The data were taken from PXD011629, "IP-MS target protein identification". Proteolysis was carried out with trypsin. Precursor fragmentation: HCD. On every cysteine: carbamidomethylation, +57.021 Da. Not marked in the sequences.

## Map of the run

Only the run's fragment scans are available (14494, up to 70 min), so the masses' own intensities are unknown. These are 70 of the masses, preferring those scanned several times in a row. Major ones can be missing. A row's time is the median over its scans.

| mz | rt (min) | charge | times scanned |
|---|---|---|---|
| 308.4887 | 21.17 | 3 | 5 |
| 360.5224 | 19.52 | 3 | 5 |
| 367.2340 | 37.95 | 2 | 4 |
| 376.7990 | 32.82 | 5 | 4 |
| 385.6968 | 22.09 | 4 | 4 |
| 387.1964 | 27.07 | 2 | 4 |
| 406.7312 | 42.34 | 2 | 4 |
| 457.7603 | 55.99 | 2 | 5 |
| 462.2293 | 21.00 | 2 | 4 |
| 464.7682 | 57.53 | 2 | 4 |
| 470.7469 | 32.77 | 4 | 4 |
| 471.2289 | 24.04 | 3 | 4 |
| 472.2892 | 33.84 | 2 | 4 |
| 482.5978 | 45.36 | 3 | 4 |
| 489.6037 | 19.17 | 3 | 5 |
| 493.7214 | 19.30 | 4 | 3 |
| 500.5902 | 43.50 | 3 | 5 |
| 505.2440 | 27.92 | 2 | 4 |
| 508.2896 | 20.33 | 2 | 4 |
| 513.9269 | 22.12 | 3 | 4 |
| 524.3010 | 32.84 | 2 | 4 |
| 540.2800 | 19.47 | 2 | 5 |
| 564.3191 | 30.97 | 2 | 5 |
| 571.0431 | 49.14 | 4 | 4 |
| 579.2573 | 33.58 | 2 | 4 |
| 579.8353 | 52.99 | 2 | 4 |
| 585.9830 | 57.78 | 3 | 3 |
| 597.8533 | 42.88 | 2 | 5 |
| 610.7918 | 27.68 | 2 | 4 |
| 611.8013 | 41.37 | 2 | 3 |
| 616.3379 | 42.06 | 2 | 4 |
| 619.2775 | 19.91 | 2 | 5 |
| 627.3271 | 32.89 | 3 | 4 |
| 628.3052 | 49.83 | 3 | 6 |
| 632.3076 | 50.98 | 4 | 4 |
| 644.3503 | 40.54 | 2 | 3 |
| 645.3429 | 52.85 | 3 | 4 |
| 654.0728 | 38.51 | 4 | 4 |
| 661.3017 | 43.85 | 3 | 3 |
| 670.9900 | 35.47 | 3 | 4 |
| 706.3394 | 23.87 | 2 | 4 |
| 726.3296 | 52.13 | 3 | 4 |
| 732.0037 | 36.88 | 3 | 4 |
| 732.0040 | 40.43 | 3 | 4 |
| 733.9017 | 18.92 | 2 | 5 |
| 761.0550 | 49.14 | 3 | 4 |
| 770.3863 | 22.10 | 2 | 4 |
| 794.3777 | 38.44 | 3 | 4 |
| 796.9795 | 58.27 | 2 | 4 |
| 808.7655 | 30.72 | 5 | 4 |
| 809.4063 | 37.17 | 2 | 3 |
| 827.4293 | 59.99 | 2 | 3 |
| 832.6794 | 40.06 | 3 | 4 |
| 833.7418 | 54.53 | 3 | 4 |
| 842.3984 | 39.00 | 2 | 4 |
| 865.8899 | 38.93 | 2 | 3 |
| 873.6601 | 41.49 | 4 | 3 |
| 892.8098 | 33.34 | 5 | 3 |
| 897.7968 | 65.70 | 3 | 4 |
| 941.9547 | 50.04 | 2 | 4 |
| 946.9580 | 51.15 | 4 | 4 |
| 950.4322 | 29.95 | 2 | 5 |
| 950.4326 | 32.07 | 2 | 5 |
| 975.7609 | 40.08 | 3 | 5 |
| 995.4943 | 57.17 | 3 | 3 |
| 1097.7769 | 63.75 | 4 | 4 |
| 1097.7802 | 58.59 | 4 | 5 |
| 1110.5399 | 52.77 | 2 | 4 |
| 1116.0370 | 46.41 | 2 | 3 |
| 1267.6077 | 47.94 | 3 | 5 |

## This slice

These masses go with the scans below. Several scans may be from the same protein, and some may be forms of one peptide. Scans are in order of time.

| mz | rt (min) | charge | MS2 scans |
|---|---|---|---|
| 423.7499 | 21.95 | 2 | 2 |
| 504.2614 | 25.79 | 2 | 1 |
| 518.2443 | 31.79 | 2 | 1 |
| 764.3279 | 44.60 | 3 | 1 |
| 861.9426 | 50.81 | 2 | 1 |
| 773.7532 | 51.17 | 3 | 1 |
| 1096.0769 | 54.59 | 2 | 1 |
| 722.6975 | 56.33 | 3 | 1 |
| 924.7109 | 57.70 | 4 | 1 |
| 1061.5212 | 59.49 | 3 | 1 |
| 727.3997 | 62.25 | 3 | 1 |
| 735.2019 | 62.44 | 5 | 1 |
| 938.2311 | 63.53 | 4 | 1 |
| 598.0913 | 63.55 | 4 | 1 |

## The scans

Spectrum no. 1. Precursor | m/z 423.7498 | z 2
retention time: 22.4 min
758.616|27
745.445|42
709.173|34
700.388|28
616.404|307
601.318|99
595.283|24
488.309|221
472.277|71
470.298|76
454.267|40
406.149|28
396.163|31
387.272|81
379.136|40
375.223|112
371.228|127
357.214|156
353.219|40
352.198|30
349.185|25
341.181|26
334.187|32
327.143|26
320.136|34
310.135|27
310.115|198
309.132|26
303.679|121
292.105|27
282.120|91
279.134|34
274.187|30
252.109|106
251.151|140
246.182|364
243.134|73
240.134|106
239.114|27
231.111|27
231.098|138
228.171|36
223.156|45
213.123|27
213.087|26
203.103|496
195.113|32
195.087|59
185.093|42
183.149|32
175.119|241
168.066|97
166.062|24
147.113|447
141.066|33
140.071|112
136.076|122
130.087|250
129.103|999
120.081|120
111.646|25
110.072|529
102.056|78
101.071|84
Fragment annotation: y1-H2O (129.103), a2 (203.103), y1 (147.113), y2 (246.182), y5 (616.404), y1-NH3 (130.087), y4 (488.309), y3-H2O (357.214), b2 (231.098), internal-EKI (371.228), y3 (375.223), b5 (601.318), imm. E (102.056), y4-H2O (470.298), internal-IE (243.134), b4 (472.277), y6 (745.445), internal-EKI-H2O (353.219), b4-H2O (454.267), y2-H2O (228.171), b6 (700.388), b2-H2O (213.087), b3-H2O (341.181)
First choice: TEKIEVK
Probability correct: 0.99
From: Large ribosomal subunit protein mL39 (MRPL39, Q9NYK5, Homo sapiens)

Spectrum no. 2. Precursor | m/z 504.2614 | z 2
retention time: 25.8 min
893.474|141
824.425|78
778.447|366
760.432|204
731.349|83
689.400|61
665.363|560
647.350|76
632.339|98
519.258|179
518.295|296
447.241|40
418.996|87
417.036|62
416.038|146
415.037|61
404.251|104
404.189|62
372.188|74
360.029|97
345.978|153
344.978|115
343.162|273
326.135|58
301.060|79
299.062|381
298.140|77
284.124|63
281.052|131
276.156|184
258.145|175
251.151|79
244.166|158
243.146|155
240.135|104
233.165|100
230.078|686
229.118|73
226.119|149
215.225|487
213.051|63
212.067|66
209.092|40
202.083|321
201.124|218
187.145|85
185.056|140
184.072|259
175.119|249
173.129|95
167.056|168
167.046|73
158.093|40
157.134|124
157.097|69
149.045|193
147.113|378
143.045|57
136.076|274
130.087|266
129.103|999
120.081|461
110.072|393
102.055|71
Fragment annotation: y1-H2O (129.103), b2 (230.078), y5 (665.363), imm. F (120.081), y1 (147.113), y6 (778.447), a2 (202.083), y4 (518.295), b3 (343.162), y1-NH3 (130.087), internal-DL-CO (201.124), y6-H2O (760.432), y2 (276.156), internal-FNKE (519.258), y2-H2O (258.145), internal-NK (243.146), y7 (893.474), y3 (404.251), y5-H2O (647.350), internal-NKE (372.188), internal-DL (229.118), imm. E (102.055), b2-H2O (212.067), b2-NH3 (213.051), b3-NH3 (326.135), y7++ (447.241)
First choice: NDLFNKEK
Probability correct: 0.99
From: Large ribosomal subunit protein mL39 (MRPL39, Q9NYK5, Homo sapiens)

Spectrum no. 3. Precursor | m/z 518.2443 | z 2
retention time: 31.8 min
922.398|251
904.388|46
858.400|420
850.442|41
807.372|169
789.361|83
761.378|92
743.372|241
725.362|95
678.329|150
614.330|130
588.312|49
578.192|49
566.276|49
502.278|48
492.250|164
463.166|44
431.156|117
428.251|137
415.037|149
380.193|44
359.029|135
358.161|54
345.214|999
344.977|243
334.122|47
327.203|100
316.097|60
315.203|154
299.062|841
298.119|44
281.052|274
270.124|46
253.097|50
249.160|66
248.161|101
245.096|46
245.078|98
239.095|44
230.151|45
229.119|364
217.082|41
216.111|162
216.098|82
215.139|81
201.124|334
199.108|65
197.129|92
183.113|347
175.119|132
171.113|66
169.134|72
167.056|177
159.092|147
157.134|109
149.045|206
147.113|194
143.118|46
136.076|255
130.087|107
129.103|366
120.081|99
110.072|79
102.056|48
Fragment annotation: y3 (345.214), y7-CH4SO (858.400), y1-H2O (129.103), b2 (229.119), a2 (201.124), y7 (922.398), y6-CH4SO (743.372), y1 (147.113), y6 (807.372), y4 (492.250), y5 (678.329), imm. W (159.092), y4-CH4SO (428.251), y5-CH4SO (614.330), internal-DEW (431.156), y1-NH3 (130.087), y2 (248.161), y3-H2O (327.203), y6-H2O (789.361), b3 (358.161), internal-DEWM(+15.99) (578.192), imm. E (102.056), y7-H2O (904.388), y2-H2O (230.151), internal-EWM(+15.99) (463.166)
First choice: LDEWM(+15.99)PTK
Probability correct: 0.99
From: Large ribosomal subunit protein mL39 (MRPL39, Q9NYK5, Homo sapiens)

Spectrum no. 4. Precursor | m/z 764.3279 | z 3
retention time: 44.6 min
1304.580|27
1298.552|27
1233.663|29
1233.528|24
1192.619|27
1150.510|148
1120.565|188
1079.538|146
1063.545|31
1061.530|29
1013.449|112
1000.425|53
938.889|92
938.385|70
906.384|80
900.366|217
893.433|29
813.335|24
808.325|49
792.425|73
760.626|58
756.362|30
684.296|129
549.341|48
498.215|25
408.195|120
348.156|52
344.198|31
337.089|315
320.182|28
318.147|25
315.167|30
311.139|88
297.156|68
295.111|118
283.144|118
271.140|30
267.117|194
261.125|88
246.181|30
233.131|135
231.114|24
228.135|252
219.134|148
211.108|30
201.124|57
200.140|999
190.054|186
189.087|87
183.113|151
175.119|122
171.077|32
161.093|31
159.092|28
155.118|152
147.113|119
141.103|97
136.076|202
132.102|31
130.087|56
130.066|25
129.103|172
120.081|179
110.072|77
Fragment annotation: a2 (200.140), b2 (228.135), y6 (900.366), imm. Y (136.076), y8 (1150.510), y4 (684.296), y1 (175.119), y7 (1013.449), y14++ isotope (938.889), y14-CH4SO++ (906.384), imm. H (110.072), y14++ (938.385), b3-H2O (297.156), internal-PYS (348.156), y12++ (808.325), b2-NH3 (211.108), b3 (315.167), imm. W (159.092), y10-CH4SO (1304.580), y3 (498.215), y5 (813.335)
First choice: NISTPYSCAM(+15.99)HLSEWYCR
Probability correct: 0.99
From: Large ribosomal subunit protein mL39 (MRPL39, Q9NYK5, Homo sapiens)

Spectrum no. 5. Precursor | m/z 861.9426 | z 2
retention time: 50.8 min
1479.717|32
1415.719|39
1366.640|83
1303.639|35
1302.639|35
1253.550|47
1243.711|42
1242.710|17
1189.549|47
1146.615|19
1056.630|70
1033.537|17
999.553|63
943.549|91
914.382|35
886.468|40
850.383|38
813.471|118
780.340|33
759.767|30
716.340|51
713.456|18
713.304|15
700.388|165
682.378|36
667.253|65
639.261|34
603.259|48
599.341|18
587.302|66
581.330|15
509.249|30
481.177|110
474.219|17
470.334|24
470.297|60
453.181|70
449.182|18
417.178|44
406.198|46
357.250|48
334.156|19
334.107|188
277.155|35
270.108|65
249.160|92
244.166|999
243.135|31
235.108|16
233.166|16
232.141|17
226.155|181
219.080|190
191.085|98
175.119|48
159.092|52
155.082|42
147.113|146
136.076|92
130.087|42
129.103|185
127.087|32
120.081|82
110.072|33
Fragment annotation: y2 (244.166), b2 (219.080), b3 (334.107), y1-H2O (129.103), y2-H2O (226.155), y1 (147.113), b4 (481.177), a2 (191.085), y8 (943.549), b11 (1366.640), imm. F (120.081), a4 (453.181), y9 (1056.630), b5 (667.253), b3-CH4SO (270.108), internal-KDLI (470.297), imm. W (159.092), b6-CH4SO (716.340), b5-CH4SO (603.259), y3 (357.250), b10 (1253.550), b10-CH4SO (1189.549), b4-CH4SO (417.178), y1-NH3 (130.087), b2-CH4SO (155.082), b12-CH4SO (1415.719), b11-CH4SO isotope (1303.639), b11-CH4SO (1302.639), a5 (639.261), b6 (780.340), b12 (1479.717), y4 (470.334), internal-FW (334.156), internal-DFW (449.182), y6 (713.456), internal-TEKD (474.219), y10 (1242.710)
First choice: M(+15.99)ADFWLTEKDLIPK
Probability correct: 0.99
From: Large ribosomal subunit protein bL17m (MRPL17, Q9NRX2, Homo sapiens)

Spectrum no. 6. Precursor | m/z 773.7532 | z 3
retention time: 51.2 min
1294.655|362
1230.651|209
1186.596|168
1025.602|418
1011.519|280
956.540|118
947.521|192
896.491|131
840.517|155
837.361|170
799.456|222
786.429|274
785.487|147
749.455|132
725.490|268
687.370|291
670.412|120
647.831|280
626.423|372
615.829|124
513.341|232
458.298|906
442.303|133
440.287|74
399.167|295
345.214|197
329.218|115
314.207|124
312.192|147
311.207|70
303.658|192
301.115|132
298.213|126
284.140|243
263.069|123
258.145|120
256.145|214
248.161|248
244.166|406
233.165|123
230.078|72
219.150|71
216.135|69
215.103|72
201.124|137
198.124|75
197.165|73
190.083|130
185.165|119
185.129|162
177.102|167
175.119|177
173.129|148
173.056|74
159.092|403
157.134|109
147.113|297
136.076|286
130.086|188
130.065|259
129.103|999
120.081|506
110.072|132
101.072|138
Fragment annotation: y1-H2O (129.103), y4 (458.298), b10 (1025.602), imm. W (159.092), b6 (626.423), y10 (1294.655), y1 (147.113), internal-PWD (399.167), imm. Y (136.076), y10++ (647.831), y8 (1011.519), b7 (725.490), y2 (248.161), internal-PW (284.140), b5 (513.341), internal-PW-CO (256.145), y10-CH4SO (1230.651), y8-CH4SO (947.521), y1-NH3 (130.086), internal-PWDM(+15.99)YK (837.361), internal-LA (185.129), b8 (840.517), internal-SI-CO (173.129), b3-NH3 (312.192), imm. Q (101.072), internal-SI (201.124), b4 (442.303), y6 (749.455), internal-DGQ (301.115), y7 (896.491), internal-ILA (298.213), internal-SIL (314.207), y10-CH4SO++ (615.829), internal-DM(+15.99) (263.069), b3 (329.218), internal-LA-CO (157.134), b2-H2O (198.124), internal-DG (173.056), y4-H2O (440.287), internal-VD (215.103), b3-H2O (311.207), b2 (216.135)
First choice: KSILALVDGQPWDM(+15.99)YKPLTK
Probability correct: 0.99
From: Large ribosomal subunit protein mL39 (MRPL39, Q9NYK5, Homo sapiens)

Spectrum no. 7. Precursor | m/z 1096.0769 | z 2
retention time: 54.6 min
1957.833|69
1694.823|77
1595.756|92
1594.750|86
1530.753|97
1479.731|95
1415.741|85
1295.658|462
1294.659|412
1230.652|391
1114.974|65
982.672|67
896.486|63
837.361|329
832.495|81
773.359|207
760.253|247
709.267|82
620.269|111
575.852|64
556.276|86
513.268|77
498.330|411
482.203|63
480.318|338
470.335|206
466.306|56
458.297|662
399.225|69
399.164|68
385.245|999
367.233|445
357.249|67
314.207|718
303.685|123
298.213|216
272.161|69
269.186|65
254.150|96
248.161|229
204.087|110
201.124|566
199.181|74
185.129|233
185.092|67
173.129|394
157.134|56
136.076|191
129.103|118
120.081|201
Compared with scan 6, the neutral mass is about 128.10 Da lighter. Shared peaks include scan 6's y2, y4, y7 and y10. Moved by the same mass: that scan's b3 to 201.124 (b2 here), b4 to 314.207 (b3 here), b5 to 385.245 (b4 here), b6 to 498.330 (b5 here).
Fragment annotation: b4 (385.245), b3 (314.207), y4 (458.297), b2 (201.124), b12 (1295.658), b4-H2O (367.233), y10 (1294.659), b5 (498.330), a2 (173.129), y10-CH4SO (1230.652), b5-H2O (480.318), internal-PWDM(+15.99)YK (837.361), internal-LA (185.129), y2 (248.161), internal-ILA (298.213), a5 (470.335), imm. Y (136.076), y1-H2O (129.103), y13-CH4SO (1530.753), y12 (1479.731), y13 isotope (1595.756), y13 (1594.750), y12-CH4SO (1415.741), internal-PWDM(+15.99)Y (709.267), y7-CH4SO (832.495), internal-ALVD (399.225), internal-PWD (399.164), a4 (357.249), y7 (896.486), internal-LA-CO (157.134)
First choice: SILALVDGQPWDM(+15.99)YKPLTK
Probability correct: 0.99
From: Large ribosomal subunit protein mL39 (MRPL39, Q9NYK5, Homo sapiens)

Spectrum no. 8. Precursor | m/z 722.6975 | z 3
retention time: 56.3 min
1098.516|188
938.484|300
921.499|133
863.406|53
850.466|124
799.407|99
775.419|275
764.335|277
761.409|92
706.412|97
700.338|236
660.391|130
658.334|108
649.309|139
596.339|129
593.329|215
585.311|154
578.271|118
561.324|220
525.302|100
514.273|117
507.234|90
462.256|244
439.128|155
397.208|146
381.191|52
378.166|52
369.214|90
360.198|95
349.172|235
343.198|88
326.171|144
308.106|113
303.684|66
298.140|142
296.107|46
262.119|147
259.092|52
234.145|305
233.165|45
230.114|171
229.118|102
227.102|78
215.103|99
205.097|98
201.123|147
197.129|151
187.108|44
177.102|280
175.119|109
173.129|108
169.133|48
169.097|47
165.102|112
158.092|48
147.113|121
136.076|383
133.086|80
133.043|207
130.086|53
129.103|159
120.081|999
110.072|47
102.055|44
Fragment annotation: imm. F (120.081), imm. Y (136.076), y2 (234.145), y8 (938.484), y7 (775.419), y4 (462.256), y3 (349.172), y5 (561.324), b6 (593.329), imm. C(cam) (133.043), y9 (1098.516), y1-H2O (129.103), internal-CYD (439.128), internal-VP (197.129), internal-IS (201.123), b4 (397.208), internal-PEV (326.171), b3 (298.140), b10 (921.499), y6 (660.391), b9 (850.466), y1 (147.113), internal-FC (308.106), internal-IS-CO (173.129), internal-EV (229.118), internal-PVISGA (525.302), internal-DV (215.103), b7 (706.412), a4 (369.214), internal-PE (227.102), y1-NH3 (130.086), internal-YDV (378.166), internal-VP-CO (169.133), b2 (169.097), imm. E (102.055), internal-DV-CO (187.108)
First choice: APEVPVISGAFCYDVVLDSK
Probability correct: 0.99
From: Large ribosomal subunit protein mL39 (MRPL39, Q9NYK5, Homo sapiens)

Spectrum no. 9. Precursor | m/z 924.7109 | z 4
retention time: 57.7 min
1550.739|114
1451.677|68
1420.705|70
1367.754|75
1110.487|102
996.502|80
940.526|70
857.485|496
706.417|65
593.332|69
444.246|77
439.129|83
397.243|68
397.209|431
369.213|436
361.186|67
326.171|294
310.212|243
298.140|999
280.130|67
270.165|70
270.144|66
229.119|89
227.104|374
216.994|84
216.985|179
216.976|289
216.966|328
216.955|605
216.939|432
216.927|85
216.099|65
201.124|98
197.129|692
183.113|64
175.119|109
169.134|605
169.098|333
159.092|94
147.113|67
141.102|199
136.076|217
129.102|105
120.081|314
Fragment annotation: b3 (298.140), y7 (857.485), a4 (369.213), b4 (397.209), b2 (169.098), imm. F (120.081), internal-PEV (326.171), internal-PVI (310.212), imm. Y (136.076), a2 (141.102), y1 (175.119), imm. W (159.092), internal-CYD (439.129), internal-LDSK (444.246), y8-CH4SO (940.526), b6 (593.332), internal-PVIS (397.243), b3-H2O (280.130), a3 (270.144), internal-SGA (216.099), b7 (706.417)
First choice: APEVPVISGAFCYDVVLDSKLDEWM(+15.99)PTKENLR at M+1
Probability correct: 0.80
Alternatives: APEVPVISGAFCYDVVLDSKLDEW(+15.99)MPTKENLR at M+1 - 0.10
The site of the modification is ambiguous.
From: Large ribosomal subunit protein mL39 (MRPL39, Q9NYK5, Homo sapiens)

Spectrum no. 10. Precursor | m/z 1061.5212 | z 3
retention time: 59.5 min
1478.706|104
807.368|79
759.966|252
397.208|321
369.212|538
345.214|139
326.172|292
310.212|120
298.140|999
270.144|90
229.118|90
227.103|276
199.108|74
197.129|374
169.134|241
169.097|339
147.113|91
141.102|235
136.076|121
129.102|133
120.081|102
Compared with scan 3, this peptide measures about 2147.07 Da heavier. Shared peaks include scan 3's y1, y3 and y6.
Fragment annotation: b3 (298.140), a4 (369.212), internal-VP (197.129), b2 (169.097), b4 (397.208), internal-PEV (326.172), internal-PE (227.103), internal-VP-CO (169.134), a2 (141.102), y3 (345.214), y1-H2O (129.102), imm. Y (136.076), internal-PVI (310.212), y12 (1478.706), imm. F (120.081), y1 (147.113), a3 (270.144), internal-EV (229.118), y6 (807.368), internal-PT (199.108)
First choice: APEVPVISGAFCYDVVLDSKLDEWM(+15.99)PTK
Probability correct: 0.90
From: Large ribosomal subunit protein mL39 (MRPL39, Q9NYK5, Homo sapiens)

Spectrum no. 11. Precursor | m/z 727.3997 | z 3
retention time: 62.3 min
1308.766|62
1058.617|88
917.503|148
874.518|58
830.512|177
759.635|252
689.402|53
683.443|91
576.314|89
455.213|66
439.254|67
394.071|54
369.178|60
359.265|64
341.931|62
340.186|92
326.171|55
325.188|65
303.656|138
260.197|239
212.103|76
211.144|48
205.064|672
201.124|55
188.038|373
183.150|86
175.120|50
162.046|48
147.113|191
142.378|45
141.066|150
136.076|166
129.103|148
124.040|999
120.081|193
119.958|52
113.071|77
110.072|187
Fragment annotation: nothing assigned
First choice: no peptide assigned

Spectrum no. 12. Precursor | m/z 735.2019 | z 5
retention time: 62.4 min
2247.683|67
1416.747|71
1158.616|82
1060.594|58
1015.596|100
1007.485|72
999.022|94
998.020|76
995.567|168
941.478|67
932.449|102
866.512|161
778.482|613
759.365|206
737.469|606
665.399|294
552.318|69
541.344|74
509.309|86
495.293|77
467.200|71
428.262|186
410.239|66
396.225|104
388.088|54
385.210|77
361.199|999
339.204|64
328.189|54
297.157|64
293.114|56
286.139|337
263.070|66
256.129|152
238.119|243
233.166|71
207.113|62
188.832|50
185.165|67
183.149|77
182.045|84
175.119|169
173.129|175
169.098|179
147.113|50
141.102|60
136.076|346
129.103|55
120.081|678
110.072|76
Fragment annotation: y2 (361.199), imm. F (120.081), b9 (778.482), internal-LGD (286.139), b8 (665.399), internal-PAS-H2O (238.119), internal-PA (169.098), y1 (175.119), internal-PAS (256.129), internal-PAGAV (396.225), b12-H2O (1015.596), b6 (509.309), internal-PAGAVV (495.293), internal-GDLV (385.210), a2 (183.149), imm. H (110.072), y17++ (998.020), y8 (1007.485), internal-NTNH (467.200), y16++ (941.478), b5 (410.239), b4 (339.204), internal-PAGA (297.157), internal-PA-CO (141.102), internal-DLV (328.189)
First choice: LPAGAVVGIPASFLGDLVINTNHPVVIHGHTVDWR
Probability correct: 0.90
From: Transmembrane protein 177 (TMEM177, Q53S58, Homo sapiens)

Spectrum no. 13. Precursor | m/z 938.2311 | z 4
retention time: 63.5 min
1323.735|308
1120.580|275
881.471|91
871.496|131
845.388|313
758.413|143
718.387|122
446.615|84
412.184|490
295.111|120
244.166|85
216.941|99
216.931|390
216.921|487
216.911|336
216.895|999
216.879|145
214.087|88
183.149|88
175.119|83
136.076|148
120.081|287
Fragment annotation: internal-ADPQ (412.184), b7 (845.388), y11 (1323.735), imm. F (120.081), imm. Y (136.076), y6 (758.413), y7 (871.496), b2 (295.111), y1 (175.119)
First choice: FM(+15.99)PEPNLPPLVLYDATSLPAGADPQQVINIDQIR at M+1
Probability correct: 0.35
Alternatives: FM(+15.99)PEPN(+0.98)LPPLVLYDATSLPAGADPQQVINIDQIR - 0.15; FM(+15.99)PEPNLPPLVLYDATSLPAGADPQQ(+0.98)VINIDQIR - 0.05; FM(+15.99)PEPNLPPLVLYDATSLPAGADPQ(+0.98)QVINIDQIR - 0.05
A deamidated peptide is hard to tell from a heavier isotope of the unmodified one.
From: Glutamyl-tRNA(Gln) amidotransferase subunit B, mitochondrial (GATB, O75879, Homo sapiens), if the peptide is right

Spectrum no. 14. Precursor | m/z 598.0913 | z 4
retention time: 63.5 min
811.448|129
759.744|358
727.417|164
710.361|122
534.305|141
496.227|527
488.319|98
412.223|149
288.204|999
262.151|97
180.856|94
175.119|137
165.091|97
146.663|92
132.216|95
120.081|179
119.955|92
Fragment annotation: y2 (288.204), b4 (496.227), y12++ (727.417), b7++ (412.223), y1 (175.119), b6 (710.361)
First choice: RDSHLTLLNQLLQGLRQDLR
Probability correct: 0.90
From: Large ribosomal subunit protein bL17m (MRPL17, Q9NRX2, Homo sapiens)

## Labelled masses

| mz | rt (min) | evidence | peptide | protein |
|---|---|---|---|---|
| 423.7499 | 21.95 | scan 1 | TEKIEVK | MRPL39 |
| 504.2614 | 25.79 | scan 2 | NDLFNKEK | MRPL39 |
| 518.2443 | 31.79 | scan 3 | LDEWM(+15.99)PTK | MRPL39 |
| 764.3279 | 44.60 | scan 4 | NISTPYSCAM(+15.99)HLSEWYCR | MRPL39 |
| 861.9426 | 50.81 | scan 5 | M(+15.99)ADFWLTEKDLIPK | MRPL17 |
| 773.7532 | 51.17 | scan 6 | KSILALVDGQPWDM(+15.99)YKPLTK | MRPL39 |
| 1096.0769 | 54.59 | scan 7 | SILALVDGQPWDM(+15.99)YKPLTK | MRPL39 |
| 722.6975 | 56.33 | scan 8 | APEVPVISGAFCYDVVLDSK | MRPL39 |
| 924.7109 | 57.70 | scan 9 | APEVPVISGAFCYDVVLDSKLDEWM(+15.99)PTKENLR at M+1 (site uncertain) | MRPL39 |
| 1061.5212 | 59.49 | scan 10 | APEVPVISGAFCYDVVLDSKLDEWM(+15.99)PTK | MRPL39 |
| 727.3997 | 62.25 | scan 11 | not assigned | - |
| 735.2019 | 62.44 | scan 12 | LPAGAVVGIPASFLGDLVINTNHPVVIHGHTVDWR | TMEM177 |
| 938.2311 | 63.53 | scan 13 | FM(+15.99)PEPNLPPLVLYDATSLPAGADPQQVINIDQIR at M+1 (only a guess) | GATB, if the peptide is right |
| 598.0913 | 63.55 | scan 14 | RDSHLTLLNQLLQGLRQDLR | MRPL17 |

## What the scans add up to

- Scans 1, 2, 3, 4, 6, 7, 8, 9 and 10: 9 peptides of Large ribosomal subunit protein mL39 (MRPL39, Q9NYK5, Homo sapiens). These scans cover residues 45-52, 62-68, 84-121 and 169-200 of its 338 residues.
- Scans 5 and 14: 2 peptides of Large ribosomal subunit protein bL17m (MRPL17, Q9NRX2, Homo sapiens). These scans cover residues 75-88 and 138-157 of its 175 residues.